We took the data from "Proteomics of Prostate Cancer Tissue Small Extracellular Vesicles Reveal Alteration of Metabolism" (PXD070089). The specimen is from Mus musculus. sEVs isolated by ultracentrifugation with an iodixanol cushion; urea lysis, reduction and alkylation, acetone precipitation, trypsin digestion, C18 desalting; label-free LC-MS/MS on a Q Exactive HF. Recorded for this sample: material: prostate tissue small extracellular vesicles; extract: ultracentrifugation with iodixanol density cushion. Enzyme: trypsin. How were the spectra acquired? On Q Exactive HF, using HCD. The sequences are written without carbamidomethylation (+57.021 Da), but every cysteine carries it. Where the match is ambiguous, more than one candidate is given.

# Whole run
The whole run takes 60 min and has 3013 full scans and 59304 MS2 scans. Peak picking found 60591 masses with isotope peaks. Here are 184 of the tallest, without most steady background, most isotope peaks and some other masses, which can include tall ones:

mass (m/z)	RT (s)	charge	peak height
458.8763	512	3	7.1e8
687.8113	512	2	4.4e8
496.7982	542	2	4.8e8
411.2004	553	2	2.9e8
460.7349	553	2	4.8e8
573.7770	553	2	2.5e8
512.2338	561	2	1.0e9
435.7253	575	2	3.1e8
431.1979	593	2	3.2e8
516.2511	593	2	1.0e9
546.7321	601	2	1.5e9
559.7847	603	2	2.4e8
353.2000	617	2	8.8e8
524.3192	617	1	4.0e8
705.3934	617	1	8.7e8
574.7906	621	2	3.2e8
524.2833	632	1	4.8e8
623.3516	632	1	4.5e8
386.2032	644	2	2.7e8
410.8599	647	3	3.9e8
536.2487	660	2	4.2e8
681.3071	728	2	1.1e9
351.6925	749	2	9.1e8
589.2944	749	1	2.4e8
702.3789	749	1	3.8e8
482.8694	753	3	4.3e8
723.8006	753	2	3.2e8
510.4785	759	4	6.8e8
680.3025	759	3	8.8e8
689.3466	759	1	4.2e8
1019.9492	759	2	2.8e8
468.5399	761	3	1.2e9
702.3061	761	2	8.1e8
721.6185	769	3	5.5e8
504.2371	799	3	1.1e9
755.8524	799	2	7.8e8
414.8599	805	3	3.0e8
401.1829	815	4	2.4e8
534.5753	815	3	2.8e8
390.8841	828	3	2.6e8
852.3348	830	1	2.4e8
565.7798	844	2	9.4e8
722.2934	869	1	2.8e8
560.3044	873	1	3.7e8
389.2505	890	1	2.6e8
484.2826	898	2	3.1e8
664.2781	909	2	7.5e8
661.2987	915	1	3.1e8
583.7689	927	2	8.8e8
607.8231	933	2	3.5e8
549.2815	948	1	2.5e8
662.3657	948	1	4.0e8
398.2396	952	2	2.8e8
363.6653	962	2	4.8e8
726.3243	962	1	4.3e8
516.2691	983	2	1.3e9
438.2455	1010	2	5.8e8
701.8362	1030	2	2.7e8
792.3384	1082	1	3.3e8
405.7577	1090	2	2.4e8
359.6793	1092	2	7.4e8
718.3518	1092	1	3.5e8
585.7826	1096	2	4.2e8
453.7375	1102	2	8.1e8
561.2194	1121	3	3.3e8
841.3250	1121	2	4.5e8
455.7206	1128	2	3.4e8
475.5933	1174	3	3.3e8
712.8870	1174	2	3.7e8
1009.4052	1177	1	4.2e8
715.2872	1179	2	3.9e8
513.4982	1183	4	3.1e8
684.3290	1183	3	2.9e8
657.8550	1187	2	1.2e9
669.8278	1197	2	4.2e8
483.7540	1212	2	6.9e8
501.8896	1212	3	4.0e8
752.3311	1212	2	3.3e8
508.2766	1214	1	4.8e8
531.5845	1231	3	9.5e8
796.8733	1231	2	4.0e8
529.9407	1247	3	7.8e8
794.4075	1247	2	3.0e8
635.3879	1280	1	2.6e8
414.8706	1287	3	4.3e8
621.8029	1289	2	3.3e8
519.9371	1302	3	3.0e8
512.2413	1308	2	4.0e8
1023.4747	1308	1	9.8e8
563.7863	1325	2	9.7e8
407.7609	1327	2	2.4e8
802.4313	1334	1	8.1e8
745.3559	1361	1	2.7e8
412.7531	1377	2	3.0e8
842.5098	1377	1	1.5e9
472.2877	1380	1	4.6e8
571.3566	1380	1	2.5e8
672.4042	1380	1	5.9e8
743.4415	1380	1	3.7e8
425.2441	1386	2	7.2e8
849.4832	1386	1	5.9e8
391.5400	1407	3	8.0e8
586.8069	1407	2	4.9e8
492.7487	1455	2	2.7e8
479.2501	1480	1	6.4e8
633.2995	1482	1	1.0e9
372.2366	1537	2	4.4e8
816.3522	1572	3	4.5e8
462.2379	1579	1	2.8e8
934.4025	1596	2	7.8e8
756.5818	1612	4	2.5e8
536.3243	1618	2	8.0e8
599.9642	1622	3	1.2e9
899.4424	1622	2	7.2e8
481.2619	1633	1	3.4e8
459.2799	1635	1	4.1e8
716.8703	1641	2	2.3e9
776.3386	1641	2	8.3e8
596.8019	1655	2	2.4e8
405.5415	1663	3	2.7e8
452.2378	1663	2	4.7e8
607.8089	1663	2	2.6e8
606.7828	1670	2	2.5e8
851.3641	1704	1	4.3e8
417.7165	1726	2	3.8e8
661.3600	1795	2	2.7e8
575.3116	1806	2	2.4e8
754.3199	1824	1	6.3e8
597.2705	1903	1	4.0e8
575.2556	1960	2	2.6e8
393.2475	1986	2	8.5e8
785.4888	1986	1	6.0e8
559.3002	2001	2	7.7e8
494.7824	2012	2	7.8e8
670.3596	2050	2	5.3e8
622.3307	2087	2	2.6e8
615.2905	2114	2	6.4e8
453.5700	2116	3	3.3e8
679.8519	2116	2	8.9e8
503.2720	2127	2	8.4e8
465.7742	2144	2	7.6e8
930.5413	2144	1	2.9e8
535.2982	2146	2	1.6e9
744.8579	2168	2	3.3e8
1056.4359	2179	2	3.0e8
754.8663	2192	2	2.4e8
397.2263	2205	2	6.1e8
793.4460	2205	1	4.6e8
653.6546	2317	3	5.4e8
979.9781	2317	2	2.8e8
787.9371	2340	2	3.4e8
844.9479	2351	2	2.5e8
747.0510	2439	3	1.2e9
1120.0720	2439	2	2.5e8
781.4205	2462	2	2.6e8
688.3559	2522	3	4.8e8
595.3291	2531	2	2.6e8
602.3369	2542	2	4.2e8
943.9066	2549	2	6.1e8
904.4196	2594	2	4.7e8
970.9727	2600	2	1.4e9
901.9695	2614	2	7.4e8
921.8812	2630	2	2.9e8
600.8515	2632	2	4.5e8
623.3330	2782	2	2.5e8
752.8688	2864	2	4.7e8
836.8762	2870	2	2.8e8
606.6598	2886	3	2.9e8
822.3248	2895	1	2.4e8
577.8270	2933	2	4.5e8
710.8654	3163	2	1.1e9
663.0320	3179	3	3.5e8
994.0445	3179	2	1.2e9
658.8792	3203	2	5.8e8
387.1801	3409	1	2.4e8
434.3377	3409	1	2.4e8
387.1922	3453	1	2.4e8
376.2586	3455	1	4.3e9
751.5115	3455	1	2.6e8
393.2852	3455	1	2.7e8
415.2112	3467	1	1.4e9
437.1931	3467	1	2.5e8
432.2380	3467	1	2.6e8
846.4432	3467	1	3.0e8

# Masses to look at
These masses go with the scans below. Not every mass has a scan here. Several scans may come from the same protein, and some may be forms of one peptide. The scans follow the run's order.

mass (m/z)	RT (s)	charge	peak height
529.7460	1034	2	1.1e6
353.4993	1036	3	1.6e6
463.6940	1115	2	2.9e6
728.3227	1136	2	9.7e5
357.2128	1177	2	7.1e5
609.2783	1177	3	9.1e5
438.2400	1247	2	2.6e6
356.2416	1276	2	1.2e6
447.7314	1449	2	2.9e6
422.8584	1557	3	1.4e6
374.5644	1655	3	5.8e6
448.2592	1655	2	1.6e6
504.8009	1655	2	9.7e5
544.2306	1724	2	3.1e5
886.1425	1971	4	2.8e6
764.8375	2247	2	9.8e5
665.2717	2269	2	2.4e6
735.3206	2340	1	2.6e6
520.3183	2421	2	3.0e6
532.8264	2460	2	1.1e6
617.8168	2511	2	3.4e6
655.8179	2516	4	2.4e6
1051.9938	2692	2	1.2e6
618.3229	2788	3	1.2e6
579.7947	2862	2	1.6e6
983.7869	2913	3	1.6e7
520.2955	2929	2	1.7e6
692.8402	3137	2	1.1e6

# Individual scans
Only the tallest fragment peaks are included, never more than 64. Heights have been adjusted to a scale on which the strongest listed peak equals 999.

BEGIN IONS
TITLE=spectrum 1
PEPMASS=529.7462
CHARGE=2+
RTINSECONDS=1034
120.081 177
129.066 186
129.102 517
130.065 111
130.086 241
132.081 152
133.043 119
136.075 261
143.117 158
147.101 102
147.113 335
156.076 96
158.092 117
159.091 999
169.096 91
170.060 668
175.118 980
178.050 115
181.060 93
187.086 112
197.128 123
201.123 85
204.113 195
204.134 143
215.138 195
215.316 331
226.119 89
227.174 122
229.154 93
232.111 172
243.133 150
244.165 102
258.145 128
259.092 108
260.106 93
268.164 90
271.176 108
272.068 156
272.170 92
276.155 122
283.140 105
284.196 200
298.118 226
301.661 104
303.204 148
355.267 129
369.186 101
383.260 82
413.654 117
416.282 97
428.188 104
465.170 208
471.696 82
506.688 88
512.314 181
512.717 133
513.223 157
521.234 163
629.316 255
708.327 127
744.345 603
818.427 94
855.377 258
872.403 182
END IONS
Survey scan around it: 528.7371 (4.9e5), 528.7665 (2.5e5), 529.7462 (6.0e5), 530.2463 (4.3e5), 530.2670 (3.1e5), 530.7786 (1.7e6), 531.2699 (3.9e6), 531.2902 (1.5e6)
Potential peptides:
1. WQDVSMHR: confident
Protein: Histo-blood group ABO system transferase (Abo, P38649)
Identified fragments:
y(1)-NH3: 158.092
Imm-W: 159.091
y(1): 175.118
b(2)-NH3: 298.118
y(7)-NH3++: 428.188
y(4)-NH3: 513.223
p-NH3++: 521.234
y(5): 629.316
y(6): 744.345
y(7)-NH3: 855.377
y(7): 872.403

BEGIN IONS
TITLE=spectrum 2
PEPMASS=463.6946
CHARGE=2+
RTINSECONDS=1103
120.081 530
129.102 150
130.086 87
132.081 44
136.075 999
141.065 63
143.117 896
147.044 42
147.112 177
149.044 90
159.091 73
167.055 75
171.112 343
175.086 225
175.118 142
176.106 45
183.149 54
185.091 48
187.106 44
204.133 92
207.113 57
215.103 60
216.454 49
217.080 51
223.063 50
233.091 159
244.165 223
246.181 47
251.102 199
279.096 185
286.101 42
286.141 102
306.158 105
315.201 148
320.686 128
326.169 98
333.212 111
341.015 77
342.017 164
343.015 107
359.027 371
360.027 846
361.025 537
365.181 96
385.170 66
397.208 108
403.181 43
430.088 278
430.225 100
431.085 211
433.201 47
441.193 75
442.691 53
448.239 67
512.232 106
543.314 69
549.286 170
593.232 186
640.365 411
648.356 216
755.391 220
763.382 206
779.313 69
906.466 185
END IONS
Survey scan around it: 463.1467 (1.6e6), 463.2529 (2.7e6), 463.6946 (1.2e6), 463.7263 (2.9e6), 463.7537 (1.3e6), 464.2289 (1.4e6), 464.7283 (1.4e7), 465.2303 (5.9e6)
Potential peptides:
1. FWCNDGK: probable
Protein: 9530003J23Rik protein (Lyz3, Q8BM26)
Identified fragments:
Imm-F: 120.081
y(1)-H2O: 129.102
y(1)-NH3: 130.086
y(1): 147.112
Imm-W: 159.091
y(2)-NH3: 187.106
y(2): 204.133
a(2): 306.158
y(4): 433.201
y(5): 593.232
y(6): 779.313

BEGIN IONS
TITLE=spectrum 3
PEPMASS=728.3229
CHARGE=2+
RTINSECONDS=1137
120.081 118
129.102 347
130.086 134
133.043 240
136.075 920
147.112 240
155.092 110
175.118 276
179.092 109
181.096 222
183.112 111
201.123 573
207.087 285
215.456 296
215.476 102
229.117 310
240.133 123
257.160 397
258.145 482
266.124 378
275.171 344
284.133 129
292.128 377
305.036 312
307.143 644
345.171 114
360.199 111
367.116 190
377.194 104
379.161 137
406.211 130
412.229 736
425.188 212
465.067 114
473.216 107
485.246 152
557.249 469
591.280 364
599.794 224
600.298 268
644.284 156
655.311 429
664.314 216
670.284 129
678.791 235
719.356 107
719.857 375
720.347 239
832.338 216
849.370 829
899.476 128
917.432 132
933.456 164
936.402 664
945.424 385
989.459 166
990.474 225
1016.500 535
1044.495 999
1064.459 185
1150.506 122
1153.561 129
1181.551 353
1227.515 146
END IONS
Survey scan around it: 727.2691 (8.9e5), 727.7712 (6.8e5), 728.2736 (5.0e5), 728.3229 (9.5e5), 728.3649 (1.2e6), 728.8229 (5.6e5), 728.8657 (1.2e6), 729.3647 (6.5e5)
Potential peptides:
1. EVYQSPCTMGQR: confident
Protein: Ectonucleoside triphosphate diphosphohydrolase 2 (Entpd2, O55026)
Identified fragments:
Imm-C(cam): 133.043
Imm-Y: 136.075
y(1): 175.118
a(2): 201.123
b(2): 229.117
y(3): 360.199
int(YQS): 379.161
y(7)++: 425.188
y(7)-NH3: 832.338
y(7): 849.370
y(8): 936.402
y(9): 1064.459
y(10): 1227.515

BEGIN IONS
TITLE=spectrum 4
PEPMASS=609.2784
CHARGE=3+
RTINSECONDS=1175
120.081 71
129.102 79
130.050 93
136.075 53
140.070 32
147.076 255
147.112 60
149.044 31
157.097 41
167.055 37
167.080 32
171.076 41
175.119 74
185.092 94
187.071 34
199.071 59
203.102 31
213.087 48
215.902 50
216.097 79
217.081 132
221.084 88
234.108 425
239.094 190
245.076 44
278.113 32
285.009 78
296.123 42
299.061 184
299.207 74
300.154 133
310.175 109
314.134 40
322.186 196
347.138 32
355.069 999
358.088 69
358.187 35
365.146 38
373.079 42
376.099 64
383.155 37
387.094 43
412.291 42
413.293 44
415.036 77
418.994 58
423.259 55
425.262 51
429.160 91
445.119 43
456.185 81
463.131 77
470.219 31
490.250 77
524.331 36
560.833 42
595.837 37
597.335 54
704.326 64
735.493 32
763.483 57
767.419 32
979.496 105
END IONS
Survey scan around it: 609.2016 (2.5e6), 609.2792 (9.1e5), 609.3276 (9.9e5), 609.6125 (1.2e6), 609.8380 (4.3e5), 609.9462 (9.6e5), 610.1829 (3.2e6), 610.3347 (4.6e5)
Potential peptides:
1. ETTSPSEDPDNEVHLR: probable
Protein: Ectonucleoside triphosphate diphosphohydrolase 2 (Entpd2, O55026)
Identified fragments:
y(1): 175.119
a(2): 203.102
b(2)-H2O: 213.087
b(3)-H2O: 314.134
y(3): 425.262
y(8)++: 490.250
y(4): 524.331
y(12)++: 704.326
y(6): 767.419
y(8): 979.496

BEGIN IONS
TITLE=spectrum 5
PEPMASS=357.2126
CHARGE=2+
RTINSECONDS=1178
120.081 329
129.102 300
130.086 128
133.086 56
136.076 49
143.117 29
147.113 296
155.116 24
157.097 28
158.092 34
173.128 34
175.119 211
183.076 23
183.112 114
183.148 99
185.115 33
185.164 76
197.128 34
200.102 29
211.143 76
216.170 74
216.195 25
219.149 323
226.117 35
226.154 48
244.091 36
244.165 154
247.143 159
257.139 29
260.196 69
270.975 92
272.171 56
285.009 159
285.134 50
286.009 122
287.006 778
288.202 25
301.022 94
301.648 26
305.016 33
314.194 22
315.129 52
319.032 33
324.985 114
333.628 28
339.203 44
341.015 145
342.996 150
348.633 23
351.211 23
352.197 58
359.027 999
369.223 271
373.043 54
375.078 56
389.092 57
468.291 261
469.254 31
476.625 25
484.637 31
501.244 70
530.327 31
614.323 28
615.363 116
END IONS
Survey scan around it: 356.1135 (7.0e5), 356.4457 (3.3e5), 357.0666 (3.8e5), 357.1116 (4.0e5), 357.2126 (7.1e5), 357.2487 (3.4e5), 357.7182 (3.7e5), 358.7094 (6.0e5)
Potential peptides: unknown

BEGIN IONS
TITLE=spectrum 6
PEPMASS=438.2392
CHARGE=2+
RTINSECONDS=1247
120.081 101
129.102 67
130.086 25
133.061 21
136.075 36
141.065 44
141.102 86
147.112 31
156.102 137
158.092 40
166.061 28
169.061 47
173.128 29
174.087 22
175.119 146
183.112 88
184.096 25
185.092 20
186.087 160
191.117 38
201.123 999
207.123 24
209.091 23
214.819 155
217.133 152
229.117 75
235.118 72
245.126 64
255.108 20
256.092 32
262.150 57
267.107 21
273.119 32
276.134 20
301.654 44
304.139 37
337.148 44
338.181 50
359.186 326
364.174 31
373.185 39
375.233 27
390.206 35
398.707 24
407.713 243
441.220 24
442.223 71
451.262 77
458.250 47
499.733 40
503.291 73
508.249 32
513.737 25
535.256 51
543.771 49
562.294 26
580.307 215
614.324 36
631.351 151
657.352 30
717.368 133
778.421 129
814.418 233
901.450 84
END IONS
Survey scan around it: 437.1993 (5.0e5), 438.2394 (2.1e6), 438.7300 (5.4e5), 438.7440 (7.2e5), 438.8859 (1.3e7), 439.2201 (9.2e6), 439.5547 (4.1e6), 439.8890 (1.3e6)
Potential peptides:
1. QPFQLSR: probable
Protein: Acrosomal protein KIAA1210 (Kiaa1210, E9Q0C6)
Identified fragments:
Imm-F: 120.081
y(1)-NH3: 158.092
y(1): 175.119
b(2)-NH3: 209.091
y(2)-NH3: 245.126
y(2): 262.150
b(3): 373.185
y(3): 375.233
y(4): 503.291
b(5): 614.324
Likely co-fragmented peptide: DIANSPHELYR/3 at m/z 438.89, with b(2) 229.117, y(2) 338.181, y(3) 451.262, y(4) 580.307, y(5) 717.368, y(6) 814.418, y(7) 901.450

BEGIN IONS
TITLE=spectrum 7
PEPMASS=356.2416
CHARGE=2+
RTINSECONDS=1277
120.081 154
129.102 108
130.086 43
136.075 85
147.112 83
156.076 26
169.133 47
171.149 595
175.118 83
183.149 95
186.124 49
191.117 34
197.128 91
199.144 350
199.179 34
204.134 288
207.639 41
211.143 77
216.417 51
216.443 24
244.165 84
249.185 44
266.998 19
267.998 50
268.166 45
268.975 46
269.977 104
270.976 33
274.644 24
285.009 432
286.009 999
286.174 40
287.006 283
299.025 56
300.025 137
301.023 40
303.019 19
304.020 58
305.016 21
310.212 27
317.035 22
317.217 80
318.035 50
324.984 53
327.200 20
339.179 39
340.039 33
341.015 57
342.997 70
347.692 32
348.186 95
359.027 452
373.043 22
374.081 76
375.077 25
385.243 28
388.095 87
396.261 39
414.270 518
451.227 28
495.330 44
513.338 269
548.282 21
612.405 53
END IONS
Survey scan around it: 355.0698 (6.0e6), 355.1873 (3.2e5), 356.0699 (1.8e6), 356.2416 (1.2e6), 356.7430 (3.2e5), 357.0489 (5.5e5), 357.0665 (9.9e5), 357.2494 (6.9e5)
Potential peptides:
1. VVVPLGK: confident
Protein: H-2 class I histocompatibility antigen, K-D alpha chain (H2-K1, P01902) (or a close relative)
Identified fragments:
y(1)-H2O: 129.102
y(1)-NH3: 130.086
y(1): 147.112
a(2): 171.149
y(2)-H2O: 186.124
b(2): 199.144
y(2): 204.134
y(4)++: 207.639
int(PLG): 268.166
int(VPL): 310.212
y(3): 317.217
y(4)-H2O: 396.261
y(4): 414.270
y(5): 513.338
y(6): 612.405

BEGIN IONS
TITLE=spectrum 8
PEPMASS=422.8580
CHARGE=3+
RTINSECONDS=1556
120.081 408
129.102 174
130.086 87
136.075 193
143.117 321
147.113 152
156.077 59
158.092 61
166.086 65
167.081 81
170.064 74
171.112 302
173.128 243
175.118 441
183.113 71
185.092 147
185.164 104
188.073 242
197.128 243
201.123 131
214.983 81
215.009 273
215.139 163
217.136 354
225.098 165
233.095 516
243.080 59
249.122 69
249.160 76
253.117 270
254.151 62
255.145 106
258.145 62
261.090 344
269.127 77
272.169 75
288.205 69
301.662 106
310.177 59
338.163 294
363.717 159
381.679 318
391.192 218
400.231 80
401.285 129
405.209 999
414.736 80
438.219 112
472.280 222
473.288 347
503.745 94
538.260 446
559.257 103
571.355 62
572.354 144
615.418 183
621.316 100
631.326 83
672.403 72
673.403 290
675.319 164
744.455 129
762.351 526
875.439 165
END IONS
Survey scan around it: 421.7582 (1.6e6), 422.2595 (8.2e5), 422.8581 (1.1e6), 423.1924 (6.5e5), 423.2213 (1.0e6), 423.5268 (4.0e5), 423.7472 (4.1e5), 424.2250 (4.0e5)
Potential peptides:
1. MEMISHFSER: confident
Protein: Histo-blood group ABO system transferase (Abo, P38649)
Identified fragments:
Imm-F: 120.081
y(1)-NH3: 158.092
y(1): 175.118
a(2): 233.095
b(2)-H2O: 243.080
b(2): 261.090
y(5)++: 338.163
y(6)++: 381.679
y(3): 391.192
y(7)++: 438.219
y(8)++: 503.745
y(4): 538.260
y(9)-H2O++: 559.257
y(5): 675.319
y(6): 762.351
y(7): 875.439

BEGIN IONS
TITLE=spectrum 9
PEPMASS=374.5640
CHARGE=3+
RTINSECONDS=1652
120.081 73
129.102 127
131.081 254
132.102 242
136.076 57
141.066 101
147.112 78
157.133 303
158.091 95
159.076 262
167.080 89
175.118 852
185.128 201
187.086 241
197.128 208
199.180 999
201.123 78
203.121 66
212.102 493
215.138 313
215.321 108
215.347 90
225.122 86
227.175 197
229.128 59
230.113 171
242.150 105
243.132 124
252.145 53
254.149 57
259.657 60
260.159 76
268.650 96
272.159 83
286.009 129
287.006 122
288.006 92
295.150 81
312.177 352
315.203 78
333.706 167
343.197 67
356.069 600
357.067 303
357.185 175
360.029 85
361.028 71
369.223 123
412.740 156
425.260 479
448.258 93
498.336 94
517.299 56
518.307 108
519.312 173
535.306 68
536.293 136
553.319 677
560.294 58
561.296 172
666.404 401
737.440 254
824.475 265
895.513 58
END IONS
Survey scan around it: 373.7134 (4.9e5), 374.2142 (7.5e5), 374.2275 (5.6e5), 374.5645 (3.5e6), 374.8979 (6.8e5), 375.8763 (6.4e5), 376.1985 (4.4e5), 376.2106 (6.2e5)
Potential peptides:
1. LLASALQIHR: confident
Protein: Ectonucleoside triphosphate diphosphohydrolase 2 (Entpd2, O55026)
Identified fragments:
int(AS-CO): 131.081
int(AS-H2O): 141.066
int(LA-CO): 157.133
y(1)-NH3: 158.091
int(AS): 159.076
y(1): 175.118
int(LA): 185.128
a(2): 199.180
int(ASA-H2O): 212.102
b(2): 227.175
int(ASA): 230.113
int(LQ): 242.150
int(LAS-H2O): 254.149
y(4)-NH3++: 268.650
int(LAS): 272.159
y(2)-NH3: 295.150
y(2): 312.177
y(5)++: 333.706
int(LASA): 343.197
y(6)++: 369.223
y(7)++: 412.740
y(3): 425.260
y(8)++: 448.258
y(4)-H2O: 535.306
y(4)-NH3: 536.293
y(4): 553.319
y(5): 666.404
y(6): 737.440
y(7): 824.475
y(8): 895.513

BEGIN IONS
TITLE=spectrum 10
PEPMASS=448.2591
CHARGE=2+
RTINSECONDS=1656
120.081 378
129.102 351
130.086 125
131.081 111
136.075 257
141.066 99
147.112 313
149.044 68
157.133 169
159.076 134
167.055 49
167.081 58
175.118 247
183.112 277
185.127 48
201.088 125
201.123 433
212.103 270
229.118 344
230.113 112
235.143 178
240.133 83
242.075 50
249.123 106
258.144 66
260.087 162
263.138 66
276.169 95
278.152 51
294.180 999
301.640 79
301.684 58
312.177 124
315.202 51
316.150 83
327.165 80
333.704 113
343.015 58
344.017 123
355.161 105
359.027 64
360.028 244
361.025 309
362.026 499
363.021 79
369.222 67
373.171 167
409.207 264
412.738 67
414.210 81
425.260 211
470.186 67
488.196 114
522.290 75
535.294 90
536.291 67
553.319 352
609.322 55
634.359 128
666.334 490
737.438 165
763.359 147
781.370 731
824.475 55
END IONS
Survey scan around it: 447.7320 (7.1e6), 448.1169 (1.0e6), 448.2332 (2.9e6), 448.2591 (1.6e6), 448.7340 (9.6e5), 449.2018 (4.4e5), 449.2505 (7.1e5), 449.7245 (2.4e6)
Compared with scan 9, this peptide measures about 226.17 Da lighter. The two peak together, so the shorter may have broken off the longer in the ion source. Recurring here: that scan's y(2), y(3), y(4), y(5)++, y(6), y(6)++, y(7) and y(7)++.
Potential peptides:
1. ASALQIHR: confident
Protein: Ectonucleoside triphosphate diphosphohydrolase 2 (Entpd2, O55026)
Identified fragments:
a(2): 131.081
b(2)-H2O: 141.066
b(2): 159.076
y(1): 175.118
b(3)-H2O: 212.103
b(3): 230.113
y(2): 312.177
y(5)++: 333.704
y(6)++: 369.222
y(7)++: 412.738
y(3): 425.260
y(4)-NH3: 536.291
y(4): 553.319
y(6): 737.438
y(7): 824.475

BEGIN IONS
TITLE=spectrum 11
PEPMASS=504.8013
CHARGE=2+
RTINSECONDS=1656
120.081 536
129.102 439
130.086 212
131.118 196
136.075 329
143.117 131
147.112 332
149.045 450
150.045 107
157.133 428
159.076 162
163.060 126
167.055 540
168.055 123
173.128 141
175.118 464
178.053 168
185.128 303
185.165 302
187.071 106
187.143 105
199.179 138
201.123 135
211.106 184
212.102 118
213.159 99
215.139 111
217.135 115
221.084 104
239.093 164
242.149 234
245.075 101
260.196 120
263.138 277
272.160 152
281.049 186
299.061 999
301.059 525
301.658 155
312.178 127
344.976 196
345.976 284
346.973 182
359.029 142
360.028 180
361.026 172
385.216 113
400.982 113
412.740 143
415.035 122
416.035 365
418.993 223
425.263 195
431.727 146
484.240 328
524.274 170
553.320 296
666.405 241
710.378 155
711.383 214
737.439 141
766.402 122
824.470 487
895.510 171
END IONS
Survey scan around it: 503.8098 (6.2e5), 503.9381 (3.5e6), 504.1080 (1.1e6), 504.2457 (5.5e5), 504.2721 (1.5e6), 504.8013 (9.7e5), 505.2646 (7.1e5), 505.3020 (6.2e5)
Against scan 9, the neutral mass is about 113.08 Da lighter. The two peak together, so the shorter may have broken off the longer in the ion source. Shared peaks include that scan's y(2), y(3), y(4), y(5), y(6), y(7), y(7)++ and y(8).
Potential peptides:
1. LASALQIHR: confident
Protein: Ectonucleoside triphosphate diphosphohydrolase 2 (Entpd2, O55026)
Identified fragments:
a(2): 157.133
y(1): 175.118
b(2): 185.128
b(3): 272.160
y(2): 312.178
y(7)++: 412.740
y(3): 425.263
y(4): 553.320
y(5): 666.405
y(6): 737.439
y(7): 824.470
y(8): 895.510

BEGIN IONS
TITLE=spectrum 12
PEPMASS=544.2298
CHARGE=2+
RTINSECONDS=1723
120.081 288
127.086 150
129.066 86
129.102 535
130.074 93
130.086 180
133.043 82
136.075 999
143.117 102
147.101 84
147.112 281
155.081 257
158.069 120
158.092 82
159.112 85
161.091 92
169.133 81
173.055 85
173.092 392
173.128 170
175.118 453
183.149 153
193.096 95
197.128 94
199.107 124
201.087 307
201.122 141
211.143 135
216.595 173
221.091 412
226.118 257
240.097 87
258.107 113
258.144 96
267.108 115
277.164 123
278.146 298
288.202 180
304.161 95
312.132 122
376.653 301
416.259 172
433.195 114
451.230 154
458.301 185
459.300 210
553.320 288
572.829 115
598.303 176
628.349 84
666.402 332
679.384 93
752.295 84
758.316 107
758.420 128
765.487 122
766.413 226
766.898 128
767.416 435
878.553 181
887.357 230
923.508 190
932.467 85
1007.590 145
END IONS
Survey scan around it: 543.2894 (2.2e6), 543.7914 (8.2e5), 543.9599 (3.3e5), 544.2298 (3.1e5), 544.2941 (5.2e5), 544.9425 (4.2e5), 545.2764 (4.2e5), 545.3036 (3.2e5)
Potential peptides:
1. AEECFFER: confident
Protein: Transmembrane emp24 domain-containing protein 2 (Tmed2, Q9R0Q3)
Identified fragments:
Imm-F: 120.081
Imm-C(cam): 133.043
y(1)-NH3: 158.092
a(2): 173.092
y(1): 175.118
b(2): 201.087
y(2): 304.161
y(3): 451.230
y(4): 598.303
y(5): 758.316
y(6): 887.357

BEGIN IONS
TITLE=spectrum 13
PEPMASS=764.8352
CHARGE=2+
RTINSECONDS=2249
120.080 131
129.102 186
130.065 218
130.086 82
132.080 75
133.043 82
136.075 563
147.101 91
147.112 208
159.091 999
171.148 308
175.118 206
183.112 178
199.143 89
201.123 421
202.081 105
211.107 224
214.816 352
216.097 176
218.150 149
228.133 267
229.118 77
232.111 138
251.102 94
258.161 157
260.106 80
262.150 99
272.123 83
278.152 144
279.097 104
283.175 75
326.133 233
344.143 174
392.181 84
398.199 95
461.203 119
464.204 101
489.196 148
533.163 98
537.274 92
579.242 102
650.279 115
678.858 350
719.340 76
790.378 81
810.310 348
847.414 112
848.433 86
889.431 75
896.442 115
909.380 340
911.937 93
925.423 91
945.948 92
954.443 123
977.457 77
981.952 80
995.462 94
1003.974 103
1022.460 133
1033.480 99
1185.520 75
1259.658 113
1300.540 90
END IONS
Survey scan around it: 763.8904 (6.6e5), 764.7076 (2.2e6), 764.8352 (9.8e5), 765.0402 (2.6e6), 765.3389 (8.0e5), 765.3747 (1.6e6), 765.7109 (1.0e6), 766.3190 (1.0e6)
Potential peptides:
1. EVDYLVCADADMK: confident
Protein: Histo-blood group ABO system transferase (Abo, P38649)
Identified fragments:
y(1)-H2O: 129.102
y(1)-NH3: 130.086
Imm-C(cam): 133.043
Imm-Y: 136.075
y(1): 147.112
a(2): 201.123
b(2)-H2O: 211.107
b(2): 229.118
y(2): 278.152
b(3)-H2O: 326.133
b(3): 344.143
int(DYL): 392.181
b(4)-H2O: 489.196
y(5): 579.242
y(6): 650.279
y(7): 810.310
y(8): 909.380
y(9): 1022.460
y(10): 1185.520
y(11): 1300.540

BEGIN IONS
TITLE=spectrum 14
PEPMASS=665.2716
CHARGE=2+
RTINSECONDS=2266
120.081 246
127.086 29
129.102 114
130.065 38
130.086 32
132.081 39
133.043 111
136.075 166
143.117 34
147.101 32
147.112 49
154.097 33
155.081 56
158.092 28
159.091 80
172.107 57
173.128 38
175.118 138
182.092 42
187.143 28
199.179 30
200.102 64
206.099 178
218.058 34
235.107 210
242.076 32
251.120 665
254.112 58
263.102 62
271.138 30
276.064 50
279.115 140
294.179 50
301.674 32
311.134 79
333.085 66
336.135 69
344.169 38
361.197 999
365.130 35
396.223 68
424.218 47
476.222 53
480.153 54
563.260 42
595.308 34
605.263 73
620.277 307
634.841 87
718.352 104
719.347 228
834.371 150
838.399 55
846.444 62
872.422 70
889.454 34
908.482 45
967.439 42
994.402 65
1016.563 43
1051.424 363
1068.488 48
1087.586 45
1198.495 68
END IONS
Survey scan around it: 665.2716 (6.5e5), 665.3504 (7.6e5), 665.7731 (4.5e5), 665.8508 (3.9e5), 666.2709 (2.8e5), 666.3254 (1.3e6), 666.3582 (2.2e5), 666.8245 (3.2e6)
Potential peptides:
1. MFGCDVGSDWR: confident
Protein: H-2 class I histocompatibility antigen, K-D alpha chain (H2-K1, P01902)
Identified fragments:
Imm-F: 120.081
Imm-C(cam): 133.043
y(1)-NH3: 158.092
Imm-W: 159.091
y(1): 175.118
int(GC): 218.058
a(2): 251.120
int(CD): 276.064
b(2): 279.115
int(GCD): 333.085
b(3): 336.135
y(2)-NH3: 344.169
y(2): 361.197
int(FGC): 365.130
y(3): 476.222
int(FGCD): 480.153
y(4): 563.260
y(5): 620.277
y(6): 719.347
y(7): 834.371
y(8): 994.402
y(9): 1051.424
y(10): 1198.495

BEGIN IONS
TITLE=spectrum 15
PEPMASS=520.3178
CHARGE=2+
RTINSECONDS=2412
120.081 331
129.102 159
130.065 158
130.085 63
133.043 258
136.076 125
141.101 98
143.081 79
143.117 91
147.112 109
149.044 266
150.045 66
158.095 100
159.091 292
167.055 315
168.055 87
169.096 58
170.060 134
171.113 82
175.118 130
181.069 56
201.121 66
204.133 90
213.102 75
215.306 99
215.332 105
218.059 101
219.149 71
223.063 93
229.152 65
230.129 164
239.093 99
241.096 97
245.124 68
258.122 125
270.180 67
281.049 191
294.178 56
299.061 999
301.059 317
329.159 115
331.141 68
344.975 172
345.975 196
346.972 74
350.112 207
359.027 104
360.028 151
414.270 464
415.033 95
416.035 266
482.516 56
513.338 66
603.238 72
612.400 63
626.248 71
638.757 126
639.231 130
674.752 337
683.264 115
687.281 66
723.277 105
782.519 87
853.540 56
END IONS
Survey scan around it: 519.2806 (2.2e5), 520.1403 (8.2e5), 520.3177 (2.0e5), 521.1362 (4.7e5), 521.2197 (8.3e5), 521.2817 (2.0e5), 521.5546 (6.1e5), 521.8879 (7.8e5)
Against scan 7, this peptide measures about 328.15 Da heavier. The peaks in common include scan 7's y(1), y(2), y(4), y(5) and y(6).
Potential peptides:
1. WAAVVVPLGK: confident
Protein: H-2 class I histocompatibility antigen, K-D alpha chain (H2-K1, P01902) (or a close relative)
Identified fragments:
y(1)-H2O: 129.102
y(1)-NH3: 130.085
y(1): 147.112
Imm-W: 159.091
y(2): 204.133
a(2): 230.129
b(2): 258.122
b(3): 329.159
y(4): 414.270
y(5): 513.338
y(6): 612.400
y(8): 782.519
y(9): 853.540

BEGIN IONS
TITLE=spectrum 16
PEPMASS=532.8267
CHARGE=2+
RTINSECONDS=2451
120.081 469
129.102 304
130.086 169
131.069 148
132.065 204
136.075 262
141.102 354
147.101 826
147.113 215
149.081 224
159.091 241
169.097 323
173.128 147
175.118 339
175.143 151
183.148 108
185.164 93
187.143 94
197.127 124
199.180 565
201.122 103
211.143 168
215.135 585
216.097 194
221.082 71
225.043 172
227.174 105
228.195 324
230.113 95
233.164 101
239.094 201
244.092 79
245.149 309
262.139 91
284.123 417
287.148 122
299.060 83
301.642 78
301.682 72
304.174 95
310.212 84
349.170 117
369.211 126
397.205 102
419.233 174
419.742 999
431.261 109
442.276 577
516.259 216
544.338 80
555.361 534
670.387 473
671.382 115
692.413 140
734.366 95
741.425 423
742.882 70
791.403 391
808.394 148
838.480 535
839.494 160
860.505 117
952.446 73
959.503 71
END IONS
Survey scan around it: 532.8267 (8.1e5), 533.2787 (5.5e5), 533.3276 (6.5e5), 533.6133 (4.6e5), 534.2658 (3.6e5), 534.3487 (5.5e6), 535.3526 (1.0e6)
Potential peptides:
1. LIPADLPGLR: confident
Protein: Ectonucleoside triphosphate diphosphohydrolase 2 (Entpd2, O55026)
Identified fragments:
y(1): 175.118
a(2): 199.180
b(2): 227.174
int(PAD): 284.123
int(IPAD): 397.205
y(8)++: 419.742
y(4): 442.276
y(5): 555.361
y(6): 670.387
y(7): 741.425
y(8): 838.480

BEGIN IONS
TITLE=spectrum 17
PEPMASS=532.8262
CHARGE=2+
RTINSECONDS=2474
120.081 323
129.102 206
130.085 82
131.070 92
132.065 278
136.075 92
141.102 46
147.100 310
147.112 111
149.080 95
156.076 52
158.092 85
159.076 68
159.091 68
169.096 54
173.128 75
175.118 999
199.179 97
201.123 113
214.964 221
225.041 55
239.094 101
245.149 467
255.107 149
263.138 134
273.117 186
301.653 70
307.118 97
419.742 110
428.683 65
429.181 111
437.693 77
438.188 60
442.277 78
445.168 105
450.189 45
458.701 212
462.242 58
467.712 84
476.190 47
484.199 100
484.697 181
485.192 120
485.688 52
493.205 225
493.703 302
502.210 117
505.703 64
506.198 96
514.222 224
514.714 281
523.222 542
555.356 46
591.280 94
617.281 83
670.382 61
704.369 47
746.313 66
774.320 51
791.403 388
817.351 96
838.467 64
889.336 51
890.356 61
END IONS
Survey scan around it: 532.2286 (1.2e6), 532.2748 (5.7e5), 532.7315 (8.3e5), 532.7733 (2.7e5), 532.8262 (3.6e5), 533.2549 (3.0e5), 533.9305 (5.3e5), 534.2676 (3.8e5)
Same precursor as scan 16 and at about the same time. Shared peaks include scan 16's y(1), y(4), y(5), y(6), y(8) and y(8)++.
Potential peptides:
1. LIPADLPGLR: confident
Protein: Ectonucleoside triphosphate diphosphohydrolase 2 (Entpd2, O55026)
Identified fragments:
y(1)-NH3: 158.092
y(1): 175.118
a(2): 199.179
y(8)++: 419.742
y(4): 442.277
y(5): 555.356
y(6): 670.382
y(8): 838.467

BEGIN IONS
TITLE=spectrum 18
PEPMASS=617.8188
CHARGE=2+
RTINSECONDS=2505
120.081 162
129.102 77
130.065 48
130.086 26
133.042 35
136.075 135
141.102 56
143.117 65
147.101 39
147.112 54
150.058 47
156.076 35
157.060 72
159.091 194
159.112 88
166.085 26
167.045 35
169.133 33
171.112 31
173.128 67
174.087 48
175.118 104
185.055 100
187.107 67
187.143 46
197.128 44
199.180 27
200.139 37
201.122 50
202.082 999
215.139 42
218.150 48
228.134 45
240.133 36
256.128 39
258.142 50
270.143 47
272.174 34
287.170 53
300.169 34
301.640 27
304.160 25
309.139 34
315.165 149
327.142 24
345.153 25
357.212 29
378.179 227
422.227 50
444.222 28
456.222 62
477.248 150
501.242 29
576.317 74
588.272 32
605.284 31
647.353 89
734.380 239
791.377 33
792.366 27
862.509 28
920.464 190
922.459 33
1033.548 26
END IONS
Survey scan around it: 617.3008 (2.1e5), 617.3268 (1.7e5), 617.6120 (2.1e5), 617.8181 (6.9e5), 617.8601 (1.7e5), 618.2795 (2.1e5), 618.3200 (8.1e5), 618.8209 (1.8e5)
Potential peptides:
1. SNIWSAVVCAK: confident
Protein: 9530003J23Rik protein (Lyz3, Q8BM26)
Identified fragments:
y(1)-H2O: 129.102
y(1)-NH3: 130.086
Imm-C(cam): 133.042
int(AV-CO): 143.117
y(1): 147.112
Imm-W: 159.091
int(AV): 171.112
a(2): 174.087
b(2)-NH3: 185.055
y(2)-H2O: 200.139
y(2)-NH3: 201.122
b(2): 202.082
y(2): 218.150
int(NI): 228.134
int(SAV-H2O): 240.133
int(SAV): 258.142
int(IW-CO): 272.174
a(3): 287.170
int(IW): 300.169
b(3): 315.165
int(WSA-H2O): 327.142
int(WSA): 345.153
int(SAVV): 357.212
y(3): 378.179
int(WSAV): 444.222
y(4): 477.248
b(4): 501.242
y(5): 576.317
b(5): 588.272
y(6): 647.353
y(7): 734.380
y(8): 920.464
y(9): 1033.548

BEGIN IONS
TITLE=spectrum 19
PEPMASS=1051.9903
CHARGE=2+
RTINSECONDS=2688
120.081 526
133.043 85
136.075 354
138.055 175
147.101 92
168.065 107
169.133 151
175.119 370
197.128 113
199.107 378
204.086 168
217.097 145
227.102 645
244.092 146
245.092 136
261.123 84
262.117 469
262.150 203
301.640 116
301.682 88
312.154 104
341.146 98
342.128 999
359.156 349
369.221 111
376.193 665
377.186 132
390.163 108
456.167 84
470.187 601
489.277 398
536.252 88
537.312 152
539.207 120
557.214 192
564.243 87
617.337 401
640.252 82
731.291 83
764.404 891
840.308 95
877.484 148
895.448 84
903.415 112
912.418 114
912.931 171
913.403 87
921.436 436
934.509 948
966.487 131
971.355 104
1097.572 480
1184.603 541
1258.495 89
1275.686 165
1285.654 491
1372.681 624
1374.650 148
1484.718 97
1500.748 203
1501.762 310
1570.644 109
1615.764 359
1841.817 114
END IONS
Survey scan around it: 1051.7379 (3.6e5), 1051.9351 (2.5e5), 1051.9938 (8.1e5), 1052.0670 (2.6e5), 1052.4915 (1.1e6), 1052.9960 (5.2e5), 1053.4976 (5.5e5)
Potential peptides:
1. FNPEDQSTSYGIFQINSR: confident
Protein: 9530003J23Rik protein (Lyz3, Q8BM26)
Identified fragments:
Imm-F: 120.081
Imm-Y: 136.075
y(1): 175.119
int(PE-CO): 199.107
int(PE): 227.102
int(DQ): 244.092
b(2)-NH3: 245.092
b(2): 262.117
y(2): 262.150
int(NPE): 341.146
int(PED): 342.128
y(3): 376.193
int(PEDQ): 470.187
y(4): 489.277
y(5): 617.337
b(6): 731.291
y(6): 764.404
y(7): 877.484
y(16)-H2O++: 912.418
y(16)-NH3++: 912.931
y(16)++: 921.436
y(8): 934.509
y(9): 1097.572
y(10): 1184.603
y(11): 1285.654
y(12): 1372.681
y(13): 1500.748
y(13) 13C: 1501.762
y(14): 1615.764
b(16): 1841.817

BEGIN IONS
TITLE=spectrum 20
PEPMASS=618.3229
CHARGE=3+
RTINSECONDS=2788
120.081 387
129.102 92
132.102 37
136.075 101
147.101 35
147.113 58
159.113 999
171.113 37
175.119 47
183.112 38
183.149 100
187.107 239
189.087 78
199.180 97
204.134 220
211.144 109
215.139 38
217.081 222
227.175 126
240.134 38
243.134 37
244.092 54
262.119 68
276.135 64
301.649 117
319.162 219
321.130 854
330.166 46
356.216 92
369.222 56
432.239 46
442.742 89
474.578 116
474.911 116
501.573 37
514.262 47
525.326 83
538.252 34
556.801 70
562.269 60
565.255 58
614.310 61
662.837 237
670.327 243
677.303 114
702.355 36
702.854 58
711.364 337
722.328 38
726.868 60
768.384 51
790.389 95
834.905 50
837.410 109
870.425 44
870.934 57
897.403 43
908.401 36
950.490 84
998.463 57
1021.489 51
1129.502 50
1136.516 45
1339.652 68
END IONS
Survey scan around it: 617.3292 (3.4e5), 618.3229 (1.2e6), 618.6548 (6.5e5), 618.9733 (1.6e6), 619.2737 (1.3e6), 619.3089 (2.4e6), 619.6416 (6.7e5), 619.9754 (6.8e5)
Potential peptides: no confident match

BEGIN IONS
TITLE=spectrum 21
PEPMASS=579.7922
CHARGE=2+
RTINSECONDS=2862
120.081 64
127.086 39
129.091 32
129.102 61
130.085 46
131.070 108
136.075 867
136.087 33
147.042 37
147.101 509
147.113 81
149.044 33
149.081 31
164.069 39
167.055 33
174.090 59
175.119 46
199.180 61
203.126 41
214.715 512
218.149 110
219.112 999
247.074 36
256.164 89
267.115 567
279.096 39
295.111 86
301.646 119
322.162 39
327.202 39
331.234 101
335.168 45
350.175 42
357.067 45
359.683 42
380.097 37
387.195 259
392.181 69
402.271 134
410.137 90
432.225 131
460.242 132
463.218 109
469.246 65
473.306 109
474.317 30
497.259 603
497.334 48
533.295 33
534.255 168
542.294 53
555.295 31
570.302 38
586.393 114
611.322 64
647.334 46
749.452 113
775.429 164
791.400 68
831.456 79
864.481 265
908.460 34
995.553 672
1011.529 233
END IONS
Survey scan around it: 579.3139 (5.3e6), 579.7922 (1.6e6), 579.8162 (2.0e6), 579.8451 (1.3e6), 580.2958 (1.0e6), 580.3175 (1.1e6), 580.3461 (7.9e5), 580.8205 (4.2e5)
Potential peptides:
1. YMDYLAALAK: probable
Protein: Proteasome subunit beta type-2 (Psmb2, Q9R1P3)
Identified fragments:
y(1)-H2O: 129.102
y(1)-NH3: 130.085
Imm-Y: 136.075
y(1): 147.113
y(2): 218.149
int(LAA): 256.164
a(2): 267.115
b(2): 295.111
int(AALA): 327.202
y(3): 331.234
int(DYL): 392.181
y(4): 402.271
b(3): 410.137
int(DYLA): 463.218
y(5): 473.306
y(6): 586.393
y(7): 749.452
y(8): 864.481

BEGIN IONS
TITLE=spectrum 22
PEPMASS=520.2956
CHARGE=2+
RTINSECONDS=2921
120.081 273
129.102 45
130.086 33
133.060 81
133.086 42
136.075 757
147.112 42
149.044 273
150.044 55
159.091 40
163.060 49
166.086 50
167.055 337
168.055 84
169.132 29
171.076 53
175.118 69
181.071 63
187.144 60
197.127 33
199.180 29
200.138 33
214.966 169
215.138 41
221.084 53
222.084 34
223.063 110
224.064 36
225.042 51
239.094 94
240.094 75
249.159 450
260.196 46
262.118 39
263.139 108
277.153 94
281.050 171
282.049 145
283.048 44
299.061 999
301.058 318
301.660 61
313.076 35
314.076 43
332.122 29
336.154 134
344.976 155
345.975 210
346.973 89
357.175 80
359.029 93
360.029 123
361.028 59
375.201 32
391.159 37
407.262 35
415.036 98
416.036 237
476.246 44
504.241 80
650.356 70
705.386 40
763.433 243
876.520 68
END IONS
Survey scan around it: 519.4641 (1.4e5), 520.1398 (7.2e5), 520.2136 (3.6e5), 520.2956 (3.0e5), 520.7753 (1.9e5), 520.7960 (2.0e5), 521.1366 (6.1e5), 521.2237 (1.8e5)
Potential peptides:
1. YLLENFIK: probable
Protein: Ectonucleoside triphosphate diphosphohydrolase 2 (Entpd2, O55026)
Identified fragments:
Imm-F: 120.081
y(1)-H2O: 129.102
y(1)-NH3: 130.086
Imm-Y: 136.075
y(1): 147.112
a(2): 249.159
y(2): 260.196
b(2): 277.153
int(LEN): 357.175
int(NFI): 375.201
int(ENF): 391.159
y(3): 407.262
int(LENF): 504.241
y(5): 650.356
y(6): 763.433
y(7): 876.520

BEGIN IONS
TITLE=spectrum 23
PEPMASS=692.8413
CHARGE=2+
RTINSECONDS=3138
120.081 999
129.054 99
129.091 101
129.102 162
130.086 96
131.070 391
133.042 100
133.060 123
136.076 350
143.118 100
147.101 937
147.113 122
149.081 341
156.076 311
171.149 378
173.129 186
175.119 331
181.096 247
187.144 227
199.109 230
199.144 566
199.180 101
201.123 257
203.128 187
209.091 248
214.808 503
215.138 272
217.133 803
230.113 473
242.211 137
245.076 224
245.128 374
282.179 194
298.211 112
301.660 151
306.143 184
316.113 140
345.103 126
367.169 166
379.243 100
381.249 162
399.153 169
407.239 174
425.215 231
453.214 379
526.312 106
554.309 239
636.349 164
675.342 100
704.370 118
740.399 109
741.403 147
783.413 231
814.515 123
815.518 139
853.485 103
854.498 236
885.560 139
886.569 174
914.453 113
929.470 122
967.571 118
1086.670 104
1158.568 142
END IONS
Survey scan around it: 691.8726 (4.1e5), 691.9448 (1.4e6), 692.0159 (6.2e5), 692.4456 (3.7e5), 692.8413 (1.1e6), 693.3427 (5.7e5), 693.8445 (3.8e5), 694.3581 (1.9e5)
Potential peptides:
1. EPPFMFGVLHPN: confident
Protein: Adipocyte plasma membrane-associated protein (Apmap, Q9D7N9)
Identified fragments:
Imm-F: 120.081
y(1): 133.060
a(2): 199.109
b(2)-H2O: 209.091
y(2): 230.113
b(3)-H2O: 306.143
y(3): 367.169
int(GVLH): 407.239
b(4)-H2O: 453.214
y(6): 636.349
y(7): 783.413
y(8): 914.453
y(10): 1158.568

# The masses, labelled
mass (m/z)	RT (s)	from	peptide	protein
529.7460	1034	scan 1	WQDVSMHR	Abo
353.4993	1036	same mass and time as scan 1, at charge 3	WQDVSMHR	Abo
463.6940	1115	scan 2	FWCNDGK	Lyz3
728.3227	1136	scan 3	EVYQSPCTMGQR	Entpd2
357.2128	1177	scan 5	unknown	-
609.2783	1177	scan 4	ETTSPSEDPDNEVHLR	Entpd2
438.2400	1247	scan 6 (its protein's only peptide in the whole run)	QPFQLSR	Kiaa1210 (rests on one peptide)
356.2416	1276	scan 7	VVVPLGK	H2-K1 (or a close relative)
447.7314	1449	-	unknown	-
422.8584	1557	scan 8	MEMISHFSER	Abo
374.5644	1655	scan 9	LLASALQIHR	Entpd2
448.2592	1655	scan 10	ASALQIHR	Entpd2
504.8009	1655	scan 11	LASALQIHR	Entpd2
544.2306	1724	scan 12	AEECFFER	Tmed2
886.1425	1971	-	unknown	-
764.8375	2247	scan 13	EVDYLVCADADMK	Abo
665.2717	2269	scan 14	MFGCDVGSDWR	H2-K1
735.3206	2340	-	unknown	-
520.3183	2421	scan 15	WAAVVVPLGK	H2-K1 (or a close relative)
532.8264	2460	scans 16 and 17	LIPADLPGLR	Entpd2
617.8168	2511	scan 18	SNIWSAVVCAK	Lyz3
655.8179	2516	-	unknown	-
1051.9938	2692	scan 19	FNPEDQSTSYGIFQINSR	Lyz3
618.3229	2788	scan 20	unknown	-
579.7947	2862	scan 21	YMDYLAALAK	Psmb2
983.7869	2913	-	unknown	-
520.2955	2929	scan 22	YLLENFIK	Entpd2
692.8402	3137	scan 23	EPPFMFGVLHPN	Apmap

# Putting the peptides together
- Scans 1, 8 and 13: 3 peptides of Histo-blood group ABO system transferase (Abo, P38649). These scans cover residues 160-177 and 182-194 of its 332 residues.
- Scans 2, 18 and 19: 3 peptides of 9530003J23Rik protein (Lyz3, Q8BM26). These scans cover residues 66-90 and 108-118 of its 151 residues.
- Scans 3, 4, 9, 10, 11, 16, 17 and 22: 7 peptides of Ectonucleoside triphosphate diphosphohydrolase 2 (Entpd2, O55026). These scans cover residues 175-182, 212-227, 252-261, 278-289 and 447-456 of its 495 residues.
- Scans 7, 14 and 15: 3 peptides of H-2 class I histocompatibility antigen, K-D alpha chain (H2-K1, P01902). These scans cover residues 119-129 and 265-274 of its 368 residues. 2 of the peptides could also come from a close relative.